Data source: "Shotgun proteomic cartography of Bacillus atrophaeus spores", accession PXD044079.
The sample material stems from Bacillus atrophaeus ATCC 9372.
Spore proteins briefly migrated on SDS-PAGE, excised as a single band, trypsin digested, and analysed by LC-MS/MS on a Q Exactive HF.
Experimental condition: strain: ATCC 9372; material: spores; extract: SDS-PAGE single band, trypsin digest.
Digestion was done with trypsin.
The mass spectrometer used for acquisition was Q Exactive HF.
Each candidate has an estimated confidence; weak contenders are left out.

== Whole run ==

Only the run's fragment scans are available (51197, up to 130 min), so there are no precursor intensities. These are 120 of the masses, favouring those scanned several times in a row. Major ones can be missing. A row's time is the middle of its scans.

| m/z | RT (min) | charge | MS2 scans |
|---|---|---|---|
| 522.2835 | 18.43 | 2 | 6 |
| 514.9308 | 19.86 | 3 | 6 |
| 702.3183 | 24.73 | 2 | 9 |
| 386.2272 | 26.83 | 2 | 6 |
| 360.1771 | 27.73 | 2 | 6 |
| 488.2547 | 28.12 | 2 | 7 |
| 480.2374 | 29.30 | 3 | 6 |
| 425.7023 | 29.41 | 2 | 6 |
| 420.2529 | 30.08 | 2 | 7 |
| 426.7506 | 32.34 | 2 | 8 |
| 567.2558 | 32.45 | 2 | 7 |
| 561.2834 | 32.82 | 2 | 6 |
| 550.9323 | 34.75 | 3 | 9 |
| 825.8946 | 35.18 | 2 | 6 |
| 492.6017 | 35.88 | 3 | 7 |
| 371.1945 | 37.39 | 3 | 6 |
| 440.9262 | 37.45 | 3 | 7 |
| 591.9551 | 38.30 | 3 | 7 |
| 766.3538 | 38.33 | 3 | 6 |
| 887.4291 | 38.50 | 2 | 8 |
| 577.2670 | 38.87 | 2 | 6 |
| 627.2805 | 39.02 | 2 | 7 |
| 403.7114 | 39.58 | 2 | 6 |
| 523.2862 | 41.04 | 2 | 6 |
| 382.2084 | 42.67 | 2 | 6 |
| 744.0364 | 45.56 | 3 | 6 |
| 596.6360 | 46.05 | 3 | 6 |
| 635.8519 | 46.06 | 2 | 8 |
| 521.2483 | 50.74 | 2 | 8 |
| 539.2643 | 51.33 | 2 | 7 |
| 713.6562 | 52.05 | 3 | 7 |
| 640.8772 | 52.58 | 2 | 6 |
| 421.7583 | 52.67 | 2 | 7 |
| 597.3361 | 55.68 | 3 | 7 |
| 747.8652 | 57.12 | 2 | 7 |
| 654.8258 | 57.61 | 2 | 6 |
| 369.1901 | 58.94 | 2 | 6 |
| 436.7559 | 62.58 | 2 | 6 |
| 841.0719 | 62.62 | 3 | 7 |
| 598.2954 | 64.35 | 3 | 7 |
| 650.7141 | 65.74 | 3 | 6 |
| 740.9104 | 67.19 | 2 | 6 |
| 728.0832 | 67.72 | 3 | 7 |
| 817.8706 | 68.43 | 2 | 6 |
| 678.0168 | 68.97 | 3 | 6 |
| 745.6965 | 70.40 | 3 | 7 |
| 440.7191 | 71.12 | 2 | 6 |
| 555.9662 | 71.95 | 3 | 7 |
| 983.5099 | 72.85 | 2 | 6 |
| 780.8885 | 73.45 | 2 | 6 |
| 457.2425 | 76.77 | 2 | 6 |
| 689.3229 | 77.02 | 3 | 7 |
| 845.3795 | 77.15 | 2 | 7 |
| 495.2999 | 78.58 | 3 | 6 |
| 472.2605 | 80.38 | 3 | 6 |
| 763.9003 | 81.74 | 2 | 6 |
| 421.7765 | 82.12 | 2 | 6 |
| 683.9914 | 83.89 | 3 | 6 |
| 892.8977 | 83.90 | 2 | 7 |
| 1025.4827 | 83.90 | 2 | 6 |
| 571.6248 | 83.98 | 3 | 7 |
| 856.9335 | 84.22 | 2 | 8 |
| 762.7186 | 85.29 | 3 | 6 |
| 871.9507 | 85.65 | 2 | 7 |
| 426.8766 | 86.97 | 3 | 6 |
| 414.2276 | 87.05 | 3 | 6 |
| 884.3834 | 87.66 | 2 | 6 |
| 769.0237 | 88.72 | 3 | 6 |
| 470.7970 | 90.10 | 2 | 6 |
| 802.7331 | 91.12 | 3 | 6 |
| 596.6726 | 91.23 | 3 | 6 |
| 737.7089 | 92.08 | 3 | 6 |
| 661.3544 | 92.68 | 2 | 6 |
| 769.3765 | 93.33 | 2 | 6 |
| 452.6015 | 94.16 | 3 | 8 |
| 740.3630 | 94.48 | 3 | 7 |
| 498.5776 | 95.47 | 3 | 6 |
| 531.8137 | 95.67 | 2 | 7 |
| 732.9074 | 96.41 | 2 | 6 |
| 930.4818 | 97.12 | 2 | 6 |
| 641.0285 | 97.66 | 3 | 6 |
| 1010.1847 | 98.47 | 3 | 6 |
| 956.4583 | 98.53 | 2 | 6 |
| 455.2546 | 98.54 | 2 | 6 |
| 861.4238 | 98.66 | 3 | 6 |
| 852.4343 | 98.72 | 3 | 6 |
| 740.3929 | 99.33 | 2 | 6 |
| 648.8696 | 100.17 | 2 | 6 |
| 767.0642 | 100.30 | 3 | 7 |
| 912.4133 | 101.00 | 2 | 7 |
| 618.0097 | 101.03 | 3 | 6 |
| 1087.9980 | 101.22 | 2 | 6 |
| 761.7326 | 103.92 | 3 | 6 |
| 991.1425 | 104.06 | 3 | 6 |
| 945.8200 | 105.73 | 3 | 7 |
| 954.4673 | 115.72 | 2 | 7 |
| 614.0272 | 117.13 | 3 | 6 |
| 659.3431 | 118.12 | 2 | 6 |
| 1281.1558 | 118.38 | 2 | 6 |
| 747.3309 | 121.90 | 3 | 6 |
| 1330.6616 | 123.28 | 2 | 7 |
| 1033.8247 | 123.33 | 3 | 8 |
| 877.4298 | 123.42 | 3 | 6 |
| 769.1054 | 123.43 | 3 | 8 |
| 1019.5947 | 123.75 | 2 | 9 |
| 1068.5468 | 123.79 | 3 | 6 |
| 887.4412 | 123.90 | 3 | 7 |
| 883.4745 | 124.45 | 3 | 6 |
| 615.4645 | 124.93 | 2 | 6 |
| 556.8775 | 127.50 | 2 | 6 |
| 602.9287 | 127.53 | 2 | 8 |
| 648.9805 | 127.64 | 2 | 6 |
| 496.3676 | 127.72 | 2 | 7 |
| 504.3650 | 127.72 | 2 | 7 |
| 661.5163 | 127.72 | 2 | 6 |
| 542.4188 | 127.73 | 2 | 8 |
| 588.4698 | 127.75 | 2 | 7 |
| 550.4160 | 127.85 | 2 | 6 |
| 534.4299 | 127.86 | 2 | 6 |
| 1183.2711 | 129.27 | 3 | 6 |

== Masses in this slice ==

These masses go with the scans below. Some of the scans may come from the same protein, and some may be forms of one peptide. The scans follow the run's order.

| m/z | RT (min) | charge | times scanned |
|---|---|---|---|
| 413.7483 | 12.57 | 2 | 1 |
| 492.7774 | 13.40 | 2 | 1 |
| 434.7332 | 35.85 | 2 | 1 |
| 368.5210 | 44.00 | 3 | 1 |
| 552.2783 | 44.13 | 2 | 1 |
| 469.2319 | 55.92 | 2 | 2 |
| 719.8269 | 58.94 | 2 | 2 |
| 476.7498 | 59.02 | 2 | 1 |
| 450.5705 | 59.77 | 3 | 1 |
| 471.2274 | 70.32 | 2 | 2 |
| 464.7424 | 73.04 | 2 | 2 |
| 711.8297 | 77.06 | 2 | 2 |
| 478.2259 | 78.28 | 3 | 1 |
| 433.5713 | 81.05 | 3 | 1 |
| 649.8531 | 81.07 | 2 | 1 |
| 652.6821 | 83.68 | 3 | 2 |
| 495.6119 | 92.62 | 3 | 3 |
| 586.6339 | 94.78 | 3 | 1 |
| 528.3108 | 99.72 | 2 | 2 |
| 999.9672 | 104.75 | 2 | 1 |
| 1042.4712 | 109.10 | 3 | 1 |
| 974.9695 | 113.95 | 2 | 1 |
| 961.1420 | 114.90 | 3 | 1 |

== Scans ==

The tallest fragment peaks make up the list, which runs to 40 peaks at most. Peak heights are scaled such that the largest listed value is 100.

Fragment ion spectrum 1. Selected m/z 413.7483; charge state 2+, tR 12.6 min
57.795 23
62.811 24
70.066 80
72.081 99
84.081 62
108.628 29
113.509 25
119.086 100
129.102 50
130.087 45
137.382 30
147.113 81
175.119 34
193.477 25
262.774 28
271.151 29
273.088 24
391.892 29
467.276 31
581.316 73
Leading candidate: RNPVNVK (99%)
Peak annotations:
y1: 147.113
b2: 271.151
b4: 467.276
b5: 581.316
y1-H2O: 129.102
y1-NH3: 130.087
immonium P: 70.066
immonium V: 72.081
immonium K-NH3: 84.081

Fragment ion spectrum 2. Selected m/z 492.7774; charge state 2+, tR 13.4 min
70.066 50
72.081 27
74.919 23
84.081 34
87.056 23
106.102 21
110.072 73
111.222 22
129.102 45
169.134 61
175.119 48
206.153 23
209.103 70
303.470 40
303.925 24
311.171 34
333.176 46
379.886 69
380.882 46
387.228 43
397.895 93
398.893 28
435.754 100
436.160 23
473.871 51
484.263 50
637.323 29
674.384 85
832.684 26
Leading candidate: NPVNVKGEK (70%)
Peak annotations:
y3: 333.176
y6: 674.384
y7 2+: 387.228
y8 2+: 435.754
b3: 311.171
y1-H2O: 129.102
a1: 87.056
p-NH3 2+: 484.263
immonium P: 70.066
immonium V: 72.081
immonium K-NH3: 84.081

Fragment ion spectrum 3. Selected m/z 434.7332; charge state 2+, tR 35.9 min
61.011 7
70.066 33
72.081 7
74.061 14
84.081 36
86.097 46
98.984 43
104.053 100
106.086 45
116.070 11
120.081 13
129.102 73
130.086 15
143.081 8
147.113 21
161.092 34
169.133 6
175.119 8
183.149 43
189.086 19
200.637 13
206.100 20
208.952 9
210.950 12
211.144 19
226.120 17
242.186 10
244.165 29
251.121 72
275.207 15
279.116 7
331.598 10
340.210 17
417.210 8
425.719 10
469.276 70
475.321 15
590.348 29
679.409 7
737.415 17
Leading candidate: MFDSLKK (99%)
Peak annotations:
y1: 147.113
y2: 275.207
y4: 475.321
y5: 590.348
y6: 737.415
b2: 279.116
y1-H2O: 129.102
y1-NH3: 130.086
a2: 251.121
immonium K-NH3: 84.081
immonium L/I: 86.097
immonium M: 104.053
immonium F: 120.081

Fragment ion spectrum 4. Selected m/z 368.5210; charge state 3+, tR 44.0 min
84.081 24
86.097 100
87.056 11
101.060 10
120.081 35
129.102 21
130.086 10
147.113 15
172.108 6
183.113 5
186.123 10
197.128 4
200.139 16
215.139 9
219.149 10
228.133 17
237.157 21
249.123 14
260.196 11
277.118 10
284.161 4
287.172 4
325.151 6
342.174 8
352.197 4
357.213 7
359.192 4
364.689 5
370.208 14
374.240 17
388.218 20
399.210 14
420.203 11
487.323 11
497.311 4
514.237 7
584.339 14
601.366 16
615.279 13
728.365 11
Leading candidate: VFELTDHSR (99%)
Peak annotations:
y3: 399.210
y4: 514.237
y5: 615.279
y6: 728.365
y6 2+: 364.689
y7-H2O 2+: 420.203
a2: 219.149
immonium L/I: 86.097
immonium F: 120.081
Probable co-eluting peptide: GKTTLNINIK (3+, m/z 367.89): y1 147.113, b2 186.123, y2 260.196, b3 287.172, y3 374.240, b4 388.218, y4 487.323, y5 601.366

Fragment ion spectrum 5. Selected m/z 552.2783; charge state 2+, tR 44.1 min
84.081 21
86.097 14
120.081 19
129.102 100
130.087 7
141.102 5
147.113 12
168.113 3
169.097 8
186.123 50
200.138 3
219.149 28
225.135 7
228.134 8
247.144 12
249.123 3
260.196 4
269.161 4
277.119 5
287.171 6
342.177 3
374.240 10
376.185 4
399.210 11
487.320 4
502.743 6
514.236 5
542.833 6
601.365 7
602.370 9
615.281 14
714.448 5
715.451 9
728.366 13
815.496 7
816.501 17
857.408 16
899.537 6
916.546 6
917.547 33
The same neutral mass as scan 4, at another charge and at about the same time. Shared peaks include that scan's y3, y4, y5 and y6.
Leading candidate: VFELTDHSR (99%)
Peak annotations:
y3: 399.210
y4: 514.236
y5: 615.281
y6: 728.366
y7: 857.408
y8 2+: 502.743
b2: 247.144
b3: 376.185
a2: 219.149
immonium L/I: 86.097
immonium F: 120.081
Probable co-eluting peptide: GKTTLNINIK (2+, m/z 551.33): y1 147.113, b2 186.123, y2 260.196, b3 287.171, y3 374.240, y4 487.320, y5 601.365, y6 714.448, y7 815.496, y8 916.546

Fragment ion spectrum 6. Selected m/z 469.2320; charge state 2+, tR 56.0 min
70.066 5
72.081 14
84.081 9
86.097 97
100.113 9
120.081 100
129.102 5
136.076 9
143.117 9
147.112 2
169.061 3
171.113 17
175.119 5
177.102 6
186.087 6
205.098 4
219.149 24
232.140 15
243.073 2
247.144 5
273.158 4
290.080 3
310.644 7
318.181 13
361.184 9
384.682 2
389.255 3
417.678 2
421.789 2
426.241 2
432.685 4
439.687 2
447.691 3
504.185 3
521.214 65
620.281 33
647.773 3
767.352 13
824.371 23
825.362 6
Leading candidate: LGFVC(cam)EGR (99%)
Peak annotations:
y1: 175.119
y2: 232.140
y3: 361.184
y4: 521.214
y5: 620.281
y5 2+: 310.644
y6: 767.352
y7: 824.371
b2: 171.113
b3: 318.181
y4-NH3: 504.185
a2: 143.117
internal GF-CO: 177.102
internal GF: 205.098
internal FV-CO: 219.149
internal FV: 247.144
internal C(cam)E: 290.080
immonium V: 72.081
immonium L/I: 86.097
immonium F: 120.081

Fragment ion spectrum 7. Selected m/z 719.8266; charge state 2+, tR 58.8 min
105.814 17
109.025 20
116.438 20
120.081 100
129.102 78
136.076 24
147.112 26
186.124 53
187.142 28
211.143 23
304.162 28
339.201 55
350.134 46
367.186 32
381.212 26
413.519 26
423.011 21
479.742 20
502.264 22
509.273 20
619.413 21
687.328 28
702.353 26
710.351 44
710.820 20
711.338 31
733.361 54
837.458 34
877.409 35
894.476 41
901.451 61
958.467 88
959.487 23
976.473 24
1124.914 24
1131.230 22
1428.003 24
Leading candidate: SDFMGPAPM(ox)SQVR (90%)
Peak annotations:
y6: 733.361
y6 2+: 367.186
y8: 901.451
y9: 958.467
y9 2+: 479.742
b3: 350.134
y8-CH4SO: 837.458
y9-CH4SO: 894.476
p-H2O 2+: 710.820
immonium F: 120.081

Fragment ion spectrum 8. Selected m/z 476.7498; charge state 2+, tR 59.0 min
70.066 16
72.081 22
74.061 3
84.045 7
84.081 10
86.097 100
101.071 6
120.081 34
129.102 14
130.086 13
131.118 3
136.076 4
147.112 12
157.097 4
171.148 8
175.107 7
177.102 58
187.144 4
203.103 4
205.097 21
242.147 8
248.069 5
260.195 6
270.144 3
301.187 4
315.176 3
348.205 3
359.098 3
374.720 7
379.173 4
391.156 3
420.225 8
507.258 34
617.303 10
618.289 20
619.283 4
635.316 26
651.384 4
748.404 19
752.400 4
Leading candidate: GFIQSC(cam)LK (99%)
Peak annotations:
y1: 147.112
y2: 260.195
y3: 420.225
y4: 507.258
y5: 635.316
y6: 748.404
b2: 205.097
y1-H2O: 129.102
y1-NH3: 130.086
y5-H2O: 617.303
y5-NH3: 618.289
a2: 177.102
internal IQ: 242.147
internal SC(cam): 248.069
immonium Q-NH3: 84.045
immonium K-NH3: 84.081
immonium L/I: 86.097
immonium Q: 101.071
immonium F: 120.081

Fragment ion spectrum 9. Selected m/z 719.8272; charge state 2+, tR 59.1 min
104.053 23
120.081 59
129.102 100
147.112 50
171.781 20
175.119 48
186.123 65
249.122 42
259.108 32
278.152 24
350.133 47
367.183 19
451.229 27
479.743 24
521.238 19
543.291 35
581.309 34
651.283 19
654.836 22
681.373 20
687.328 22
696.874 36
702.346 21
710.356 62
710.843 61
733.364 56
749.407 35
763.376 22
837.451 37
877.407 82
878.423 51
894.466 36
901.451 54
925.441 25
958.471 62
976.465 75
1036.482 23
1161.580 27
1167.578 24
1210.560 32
The same precursor as scan 7 and at about the same time. The peaks in common include that scan's b3, y6, y6 2+, y8, y9 and y9 2+.
Leading candidate: SDFMGPAPM(ox)SQVR (90%)
Peak annotations:
y1: 175.119
y6: 733.364
y6 2+: 367.183
y8: 901.451
y8 2+: 451.229
y9: 958.471
y9 2+: 479.743
b3: 350.133
y8-CH4SO: 837.451
immonium M: 104.053
immonium F: 120.081

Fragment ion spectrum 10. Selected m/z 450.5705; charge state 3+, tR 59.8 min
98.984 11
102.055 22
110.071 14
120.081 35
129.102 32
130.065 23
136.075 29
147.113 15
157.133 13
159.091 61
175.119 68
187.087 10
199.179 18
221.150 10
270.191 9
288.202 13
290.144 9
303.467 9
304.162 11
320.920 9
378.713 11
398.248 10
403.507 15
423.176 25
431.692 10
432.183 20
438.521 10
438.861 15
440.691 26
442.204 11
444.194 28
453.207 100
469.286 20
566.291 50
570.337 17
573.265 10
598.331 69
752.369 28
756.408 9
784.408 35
Leading candidate: IRQAEWLYDR (99%)
Peak annotations:
y1: 175.119
y2: 290.144
y3: 453.207
y4: 566.291
y5: 752.369
b2: 270.191
b3: 398.248
b4: 469.286
b5: 598.331
b6: 784.408
a5: 570.337
a6: 756.408
immonium E: 102.055
immonium Y: 136.075
immonium W: 159.091

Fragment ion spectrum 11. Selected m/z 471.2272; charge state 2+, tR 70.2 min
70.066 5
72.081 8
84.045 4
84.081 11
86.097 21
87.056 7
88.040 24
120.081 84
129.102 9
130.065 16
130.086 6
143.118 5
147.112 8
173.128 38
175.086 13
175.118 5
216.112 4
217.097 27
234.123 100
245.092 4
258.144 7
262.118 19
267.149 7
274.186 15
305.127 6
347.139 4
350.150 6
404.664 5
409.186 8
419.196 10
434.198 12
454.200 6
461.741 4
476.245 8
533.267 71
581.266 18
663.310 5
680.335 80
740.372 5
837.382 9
Leading candidate: NFFGSDRV (99%)
Peak annotations:
y2: 274.186
y4: 476.245
y5: 533.267
y6: 680.335
b2: 262.118
b3: 409.186
y6-NH3: 663.310
b2-NH3: 245.092
a1: 87.056
a2: 234.123
immonium V: 72.081
immonium D: 88.040
immonium F: 120.081

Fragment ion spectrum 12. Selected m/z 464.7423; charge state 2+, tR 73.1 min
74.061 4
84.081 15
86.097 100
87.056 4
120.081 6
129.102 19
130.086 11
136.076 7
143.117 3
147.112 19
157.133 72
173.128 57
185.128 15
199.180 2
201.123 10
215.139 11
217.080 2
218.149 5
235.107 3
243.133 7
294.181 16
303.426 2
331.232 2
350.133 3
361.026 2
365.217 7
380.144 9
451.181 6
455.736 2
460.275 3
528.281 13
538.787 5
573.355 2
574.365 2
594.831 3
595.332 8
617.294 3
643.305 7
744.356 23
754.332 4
Leading candidate: ALTDYAFK (99%)
Peak annotations:
y1: 147.112
y2: 294.181
y3: 365.217
y4: 528.281
y5: 643.305
y6: 744.356
b2: 185.128
y1-H2O: 129.102
y1-NH3: 130.086
b6-H2O: 617.294
a2: 157.133
p-H2O 2+: 455.736
internal LT: 215.139
internal TD: 217.080
internal YA: 235.107
internal DYA: 350.133
internal TDY: 380.144
internal TDYA: 451.181
immonium T: 74.061
immonium K-NH3: 84.081
immonium L/I: 86.097
immonium F: 120.081
immonium Y: 136.076

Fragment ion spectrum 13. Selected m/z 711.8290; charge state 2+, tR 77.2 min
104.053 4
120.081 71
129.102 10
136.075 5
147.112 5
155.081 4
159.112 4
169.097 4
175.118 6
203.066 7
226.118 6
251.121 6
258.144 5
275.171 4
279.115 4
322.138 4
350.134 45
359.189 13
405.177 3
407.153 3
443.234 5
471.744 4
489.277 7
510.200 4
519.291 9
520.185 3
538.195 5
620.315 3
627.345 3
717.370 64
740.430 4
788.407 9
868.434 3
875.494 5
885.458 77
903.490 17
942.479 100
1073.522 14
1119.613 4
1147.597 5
Against scan 7, this peptide measures about 16.00 Da lighter. The peaks in common include scan 7's b3. Shifted by that mass, divided by the ion's charge: scan 7's y6 to 717.370, y6 2+ to 359.189, y8 to 885.458, y9 to 942.479, y9 2+ to 471.744.
Leading candidate: SDFMGPAPMSQVR (99%)
Peak annotations:
y1: 175.118
y4: 489.277
y5: 620.315
y6: 717.370
y6 2+: 359.189
y7: 788.407
y8: 885.458
y8 2+: 443.234
y9: 942.479
y9 2+: 471.744
y10: 1073.522
b2: 203.066
b3: 350.134
b5: 538.195
y8-NH3: 868.434
b5-H2O: 520.185
a3: 322.138
a5: 510.200
internal GP: 155.081
internal PA: 169.097
internal GPA: 226.118
internal FM-CO: 251.121
internal FM: 279.115
immonium M: 104.053
immonium F: 120.081

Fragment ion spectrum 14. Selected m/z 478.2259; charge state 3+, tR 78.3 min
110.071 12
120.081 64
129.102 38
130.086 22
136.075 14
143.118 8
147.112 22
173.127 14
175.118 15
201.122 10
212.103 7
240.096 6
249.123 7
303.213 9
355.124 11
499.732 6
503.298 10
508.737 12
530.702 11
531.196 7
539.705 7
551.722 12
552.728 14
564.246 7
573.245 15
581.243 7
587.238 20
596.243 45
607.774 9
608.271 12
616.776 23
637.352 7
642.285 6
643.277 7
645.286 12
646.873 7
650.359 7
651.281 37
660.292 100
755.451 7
Leading candidate: unassigned

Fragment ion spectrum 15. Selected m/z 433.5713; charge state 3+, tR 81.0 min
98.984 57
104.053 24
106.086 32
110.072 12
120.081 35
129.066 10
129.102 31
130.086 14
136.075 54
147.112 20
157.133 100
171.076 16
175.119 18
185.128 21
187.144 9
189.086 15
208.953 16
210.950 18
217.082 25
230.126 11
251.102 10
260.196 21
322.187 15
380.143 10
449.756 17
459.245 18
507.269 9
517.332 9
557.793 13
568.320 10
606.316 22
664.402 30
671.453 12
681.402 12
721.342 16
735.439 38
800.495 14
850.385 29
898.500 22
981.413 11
Compared with scan 12, the neutral mass is about 370.22 Da heavier. The peaks in common include scan 12's b2 and y1. Shifted by that mass: scan 12's y2 to 664.402 (y5 here), y3 to 735.439 (y6 here), y4 to 898.500 (y7 here).
Leading candidate: ALTDYAFKELK (99%)
Peak annotations:
y1: 147.112
y2: 260.196
y4: 517.332
y5: 664.402
y6: 735.439
y7: 898.500
y7 2+: 449.756
y8 2+: 507.269
y9 2+: 557.793
b2: 185.128
y1-H2O: 129.102
y1-NH3: 130.086
a2: 157.133
internal TD-CO: 189.086
internal TD: 217.082
internal TDY: 380.143
immonium F: 120.081
immonium Y: 136.075

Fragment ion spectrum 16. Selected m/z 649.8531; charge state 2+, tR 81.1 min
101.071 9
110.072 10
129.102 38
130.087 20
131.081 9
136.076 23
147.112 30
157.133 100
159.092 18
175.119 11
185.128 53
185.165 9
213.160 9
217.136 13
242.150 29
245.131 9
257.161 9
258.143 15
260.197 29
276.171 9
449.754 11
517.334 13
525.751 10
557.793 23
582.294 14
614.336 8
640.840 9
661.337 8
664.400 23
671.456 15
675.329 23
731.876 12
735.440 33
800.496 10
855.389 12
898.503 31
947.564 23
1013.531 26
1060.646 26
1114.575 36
Same neutral mass as scan 15, at another charge and at about the same time. Recurring here: that scan's y1, y2, y4, y5, y6, y7, y7 2+ and y9 2+.
Leading candidate: ALTDYAFKELK (99%)
Peak annotations:
y1: 147.112
y2: 260.197
y4: 517.334
y5: 664.400
y6: 735.440
y7: 898.503
y7 2+: 449.754
y8: 1013.531
y9: 1114.575
y9 2+: 557.793
y10 2+: 614.336
b2: 185.128
y1-H2O: 129.102
y1-NH3: 130.087
a2: 157.133
internal KE: 258.143
internal FK: 276.171
immonium Y: 136.076

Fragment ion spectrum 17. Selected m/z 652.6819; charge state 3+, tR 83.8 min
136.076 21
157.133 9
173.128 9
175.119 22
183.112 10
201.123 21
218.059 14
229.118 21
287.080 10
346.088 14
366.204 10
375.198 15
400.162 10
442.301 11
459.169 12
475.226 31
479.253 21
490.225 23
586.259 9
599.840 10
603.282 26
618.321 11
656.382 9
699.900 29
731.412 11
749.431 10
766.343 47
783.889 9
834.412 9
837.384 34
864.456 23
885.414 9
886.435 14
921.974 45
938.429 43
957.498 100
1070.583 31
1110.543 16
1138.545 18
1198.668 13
Leading candidate: IDDDVSLKLPELKDAER (99%)
Peak annotations:
y1: 175.119
y3: 375.198
y4: 490.225
y5: 618.321
y6: 731.412
y6 2+: 366.204
y8: 957.498
y8 2+: 479.253
y9: 1070.583
y10: 1198.668
y10 2+: 599.840
y11 2+: 656.382
y12 2+: 699.900
y13 2+: 749.431
y15 2+: 864.456
y16 2+: 921.974
b2: 229.118
b4: 459.169
b8: 886.435
a2: 201.123
internal DDD: 346.088
internal SLKL: 442.301
Probable co-eluting peptide: GC(cam)SIINTASITAYQGNER (3+, m/z 652.31): b2 218.059, y4 475.226, y5 603.282, y6 766.343, y7 837.384, y8 938.429, y10 1138.545

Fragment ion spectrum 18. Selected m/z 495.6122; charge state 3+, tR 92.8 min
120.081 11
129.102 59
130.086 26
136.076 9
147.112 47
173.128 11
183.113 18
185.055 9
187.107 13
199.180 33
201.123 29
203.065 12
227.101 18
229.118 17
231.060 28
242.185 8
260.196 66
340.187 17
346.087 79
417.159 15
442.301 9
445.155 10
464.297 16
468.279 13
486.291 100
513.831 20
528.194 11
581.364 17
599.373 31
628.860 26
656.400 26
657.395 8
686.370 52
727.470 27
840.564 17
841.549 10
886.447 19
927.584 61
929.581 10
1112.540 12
Against scan 17, this peptide measures about 471.21 Da lighter. The peaks in common include scan 17's b2 and b8. Moved by the same mass: that scan's y5 to 147.112 (y1 here), y6 to 260.196 (y2 here), y8 to 486.291 (y4 here), y9 to 599.373 (y5 here), y10 to 727.470 (y6 here).
Leading candidate: IDDDVSLKLPELK (99%)
Peak annotations:
y1: 147.112
y2: 260.196
y4: 486.291
y5: 599.373
y6: 727.470
y8: 927.584
y8 2+: 464.297
y9 2+: 513.831
y11 2+: 628.860
y12 2+: 686.370
b2: 229.118
b8: 886.447
y1-H2O: 129.102
y1-NH3: 130.086
y2-H2O: 242.185
y4-H2O: 468.279
y5-H2O: 581.364
a2: 201.123
internal VS: 187.107
internal DD-CO: 203.065
internal PE: 227.101
internal DD: 231.060
internal LPE: 340.187
internal DDD: 346.087
internal DDVS: 417.159
internal SLKL: 442.301
internal DDDV: 445.155

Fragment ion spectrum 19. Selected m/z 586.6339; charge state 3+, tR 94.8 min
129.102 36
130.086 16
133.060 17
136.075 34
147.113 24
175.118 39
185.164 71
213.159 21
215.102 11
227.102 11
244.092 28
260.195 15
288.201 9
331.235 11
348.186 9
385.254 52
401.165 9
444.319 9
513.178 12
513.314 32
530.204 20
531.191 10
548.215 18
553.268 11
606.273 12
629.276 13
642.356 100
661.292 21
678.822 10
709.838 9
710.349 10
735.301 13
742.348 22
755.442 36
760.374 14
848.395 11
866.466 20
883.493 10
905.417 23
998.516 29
Leading candidate: QSC(cam)TALVDQLEQPIR (99%)
Peak annotations:
y1: 175.118
y2: 288.201
y3: 385.254
y4: 513.314
y5: 642.356
y6: 755.442
y7: 883.493
y8: 998.516
b5: 548.215
b6: 661.292
b7: 760.374
y7-NH3: 866.466
b5-H2O: 530.204
b5-NH3: 531.191
b7-H2O: 742.348
internal LV-CO: 185.164
internal LV: 213.159
internal VD: 215.102
internal DQ: 244.092

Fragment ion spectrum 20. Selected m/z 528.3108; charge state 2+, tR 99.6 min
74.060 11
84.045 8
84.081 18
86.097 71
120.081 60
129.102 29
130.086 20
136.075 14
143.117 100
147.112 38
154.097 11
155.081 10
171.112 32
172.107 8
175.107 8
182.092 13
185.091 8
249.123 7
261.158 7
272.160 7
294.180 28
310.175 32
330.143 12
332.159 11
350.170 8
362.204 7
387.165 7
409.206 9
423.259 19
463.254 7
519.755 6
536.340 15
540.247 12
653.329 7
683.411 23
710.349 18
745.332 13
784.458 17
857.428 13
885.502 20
Leading candidate: GLTTFILYK (99%)
Peak annotations:
y1: 147.112
y2: 310.175
y3: 423.259
y4: 536.340
y5: 683.411
y6: 784.458
y7: 885.502
b2: 171.112
b3: 272.160
y1-H2O: 129.102
y1-NH3: 130.086
a2: 143.117
internal TF: 249.123
internal FI: 261.158
internal TTF-H2O: 332.159
internal TTF: 350.170
internal TFI: 362.204
internal LTTF: 463.254
immonium T: 74.060
immonium K-NH3: 84.081
immonium L/I: 86.097
immonium F: 120.081
immonium Y: 136.075
Probable co-eluting peptide: QAFGLMDFK (2+, m/z 528.76): y2 294.180, y3 409.206, y4 540.247, y5 653.329, y6 710.349

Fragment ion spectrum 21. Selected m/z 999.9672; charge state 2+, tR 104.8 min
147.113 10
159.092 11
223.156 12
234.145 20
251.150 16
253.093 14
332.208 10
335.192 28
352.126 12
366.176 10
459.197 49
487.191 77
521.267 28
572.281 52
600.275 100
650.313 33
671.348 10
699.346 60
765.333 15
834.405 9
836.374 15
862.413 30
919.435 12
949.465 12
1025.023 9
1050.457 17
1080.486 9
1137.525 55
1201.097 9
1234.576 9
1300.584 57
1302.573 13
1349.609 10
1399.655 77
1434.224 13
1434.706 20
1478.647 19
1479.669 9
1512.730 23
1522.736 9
Leading candidate: YADHIVYGMLADEWTSK (99%)
Peak annotations:
y1: 147.113
y2: 234.145
y3: 335.192
y4: 521.267
y5: 650.313
y6: 765.333
y7: 836.374
y8: 949.465
y9: 1080.486
y10: 1137.525
y11: 1300.584
y12: 1399.655
y13: 1512.730
b4: 487.191
b5: 600.275
b6: 699.346
b7: 862.413
b8: 919.435
b9: 1050.457
b11: 1234.576
b12: 1349.609
b13: 1478.647
a4: 459.197
a5: 572.281
a6: 671.348
internal HI-CO: 223.156
internal HI: 251.150
internal DH: 253.093
internal DHI: 366.176
immonium W: 159.092

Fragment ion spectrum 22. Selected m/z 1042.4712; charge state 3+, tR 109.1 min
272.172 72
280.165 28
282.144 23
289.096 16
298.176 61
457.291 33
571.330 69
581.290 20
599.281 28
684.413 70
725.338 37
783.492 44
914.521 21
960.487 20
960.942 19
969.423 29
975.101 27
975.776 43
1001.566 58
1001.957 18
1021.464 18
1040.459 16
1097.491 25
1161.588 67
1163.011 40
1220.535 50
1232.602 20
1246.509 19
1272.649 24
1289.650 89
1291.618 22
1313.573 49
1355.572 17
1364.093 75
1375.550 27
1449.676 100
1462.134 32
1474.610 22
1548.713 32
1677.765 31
Leading candidate: TTPVTWDMNC(cam)LEEVC(cam)GAC(cam)SMVINGKPR (99%)
Peak annotations:
y2: 272.172
y4: 457.291
y5: 571.330
y6: 684.413
y7: 783.492
y8: 914.521
y9: 1001.566
y10: 1161.588
y10 2+: 581.290
y11: 1232.602
y12: 1289.650
y13: 1449.676
y13 2+: 725.338
y15: 1677.765
y18 2+: 1040.459
y19 2+: 1097.491
y20 2+: 1163.011
y21 2+: 1220.535
y22 2+: 1313.573
y23 2+: 1364.093
y25 2+: 1462.134
y25 3+: 975.101
y23-NH3 2+: 1355.572
b3-H2O: 282.144
internal TPV-H2O: 280.165
internal C(cam)GA: 289.096
internal TPV: 298.176
internal PVTWD: 599.281

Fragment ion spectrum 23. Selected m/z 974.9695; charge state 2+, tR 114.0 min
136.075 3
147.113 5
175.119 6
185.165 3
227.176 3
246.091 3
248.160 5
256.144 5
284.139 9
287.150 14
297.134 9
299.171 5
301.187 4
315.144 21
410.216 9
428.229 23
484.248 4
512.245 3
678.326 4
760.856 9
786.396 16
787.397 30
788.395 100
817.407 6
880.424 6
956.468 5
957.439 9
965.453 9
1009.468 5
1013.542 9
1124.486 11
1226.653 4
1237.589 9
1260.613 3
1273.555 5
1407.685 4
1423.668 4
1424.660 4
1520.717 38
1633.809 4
Leading candidate: QWLPWLDETTSVEDTK with an M+1 precursor (99%)
Peak annotations:
y1: 147.113
y2: 248.160
y6: 678.326
y8: 880.424
y9: 1009.468
y10: 1124.486
y11: 1237.589
y12: 1423.668
y13: 1520.717
y13 2+: 760.856
y14: 1633.809
y14 2+: 817.407
b2: 315.144
b3: 428.229
b2-H2O: 297.134
b3-H2O: 410.216
a2: 287.150
p-H2O 2+: 965.453
internal PW-CO: 256.144
internal PW: 284.139
y12 13C: 1424.660

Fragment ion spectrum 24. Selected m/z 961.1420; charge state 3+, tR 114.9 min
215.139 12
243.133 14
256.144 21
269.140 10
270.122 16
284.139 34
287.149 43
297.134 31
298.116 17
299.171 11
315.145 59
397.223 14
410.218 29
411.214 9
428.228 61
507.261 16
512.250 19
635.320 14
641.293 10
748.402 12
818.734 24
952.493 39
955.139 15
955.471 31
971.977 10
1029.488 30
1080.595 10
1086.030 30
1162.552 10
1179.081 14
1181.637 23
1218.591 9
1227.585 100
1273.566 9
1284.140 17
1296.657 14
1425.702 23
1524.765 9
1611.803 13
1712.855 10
Compared with scan 8, the neutral mass is about 1928.92 Da heavier. Recurring here: scan 8's y4, y5 and y6.
Leading candidate: QWLPWLDETTSVEDTKGFIQSC(cam)LK (99%)
Peak annotations:
y4: 507.261
y5: 635.320
y6: 748.402
y8: 952.493
y9: 1080.595
y10: 1181.637
y11: 1296.657
y12: 1425.702
y13: 1524.765
y14: 1611.803
y15: 1712.855
y17 2+: 971.977
y18 2+: 1029.488
y19 2+: 1086.030
y20 2+: 1179.081
y21 2+: 1227.585
y21 3+: 818.734
y22 2+: 1284.140
b2: 315.145
b3: 428.228
y21-H2O 2+: 1218.591
b2-H2O: 297.134
b2-NH3: 298.116
b3-H2O: 410.218
a2: 287.149
p-H2O 3+: 955.139
p-NH3 3+: 955.471
internal PW-CO: 256.144
internal PW: 284.139
internal WLP: 397.223
internal PWLD: 512.250
internal PWLDE: 641.293

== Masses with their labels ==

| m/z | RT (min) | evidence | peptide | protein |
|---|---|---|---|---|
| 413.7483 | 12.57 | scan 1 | RNPVNVK | sdhB |
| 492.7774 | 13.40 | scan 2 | NPVNVKGEK (uncertain) | sdhB, if the peptide is right |
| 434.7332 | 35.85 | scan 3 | MFDSLKK | sdhB |
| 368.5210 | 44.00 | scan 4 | VFELTDHSR | Ribosomal-protein-serine N-acetyltransferase (A0ABM5LT43) |
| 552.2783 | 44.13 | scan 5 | VFELTDHSR | Ribosomal-protein-serine N-acetyltransferase (A0ABM5LT43) |
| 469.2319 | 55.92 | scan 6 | LGFVC(cam)EGR | Ribosomal-protein-serine N-acetyltransferase (A0ABM5LT43) |
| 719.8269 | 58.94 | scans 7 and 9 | SDFMGPAPM(ox)SQVR | sdhB |
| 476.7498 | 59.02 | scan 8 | GFIQSC(cam)LK | Ribosomal-protein-serine N-acetyltransferase (A0ABM5LT43) |
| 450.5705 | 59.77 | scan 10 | IRQAEWLYDR | Ribosomal-protein-serine N-acetyltransferase (A0ABM5LT43) |
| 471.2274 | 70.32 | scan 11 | NFFGSDRV | sdhB |
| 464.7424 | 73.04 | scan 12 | ALTDYAFK | Ribosomal-protein-serine N-acetyltransferase (A0ABM5LT43) |
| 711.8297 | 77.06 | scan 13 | SDFMGPAPMSQVR | sdhB |
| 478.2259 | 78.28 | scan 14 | not assigned | - |
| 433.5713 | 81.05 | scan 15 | ALTDYAFKELK | Ribosomal-protein-serine N-acetyltransferase (A0ABM5LT43) |
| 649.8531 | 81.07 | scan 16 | ALTDYAFKELK | Ribosomal-protein-serine N-acetyltransferase (A0ABM5LT43) |
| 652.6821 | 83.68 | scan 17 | IDDDVSLKLPELKDAER | Ribosomal-protein-serine N-acetyltransferase (A0ABM5LT43) |
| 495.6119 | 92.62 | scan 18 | IDDDVSLKLPELK | Ribosomal-protein-serine N-acetyltransferase (A0ABM5LT43) |
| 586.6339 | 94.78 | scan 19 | QSC(cam)TALVDQLEQPIR | sdhB |
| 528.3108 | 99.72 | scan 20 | GLTTFILYK | Ribosomal-protein-serine N-acetyltransferase (A0ABM5LT43) |
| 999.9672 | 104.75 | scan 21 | YADHIVYGMLADEWTSK | Ribosomal-protein-serine N-acetyltransferase (A0ABM5LT43) |
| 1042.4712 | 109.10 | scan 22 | TTPVTWDMNC(cam)LEEVC(cam)GAC(cam)SMVINGKPR | sdhB |
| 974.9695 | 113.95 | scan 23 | QWLPWLDETTSVEDTK with an M+1 precursor | Ribosomal-protein-serine N-acetyltransferase (A0ABM5LT43) |
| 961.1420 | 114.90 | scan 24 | QWLPWLDETTSVEDTKGFIQSC(cam)LK | Ribosomal-protein-serine N-acetyltransferase (A0ABM5LT43) |

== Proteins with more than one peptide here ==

- Scans 1, 3, 7, 9, 11, 13, 19 and 22: 6 peptides of succinate dehydrogenase (sdhB, A0ABM5LZN8). These scans cover residues 45-51, 55-96, 116-122, 172-184 and 246-253 of its 253 residues. Scan 2 may belong here too.
- Scans 4, 5, 6, 8, 10, 12, 15, 16, 17, 18, 20, 21, 23 and 24: 12 peptides of Ribosomal-protein-serine N-acetyltransferase (BATR1942_00425, A0ABM5LT43). These scans cover residues 6-31, 36-59, 66-74, 115-125 and 147-181 of its 181 residues.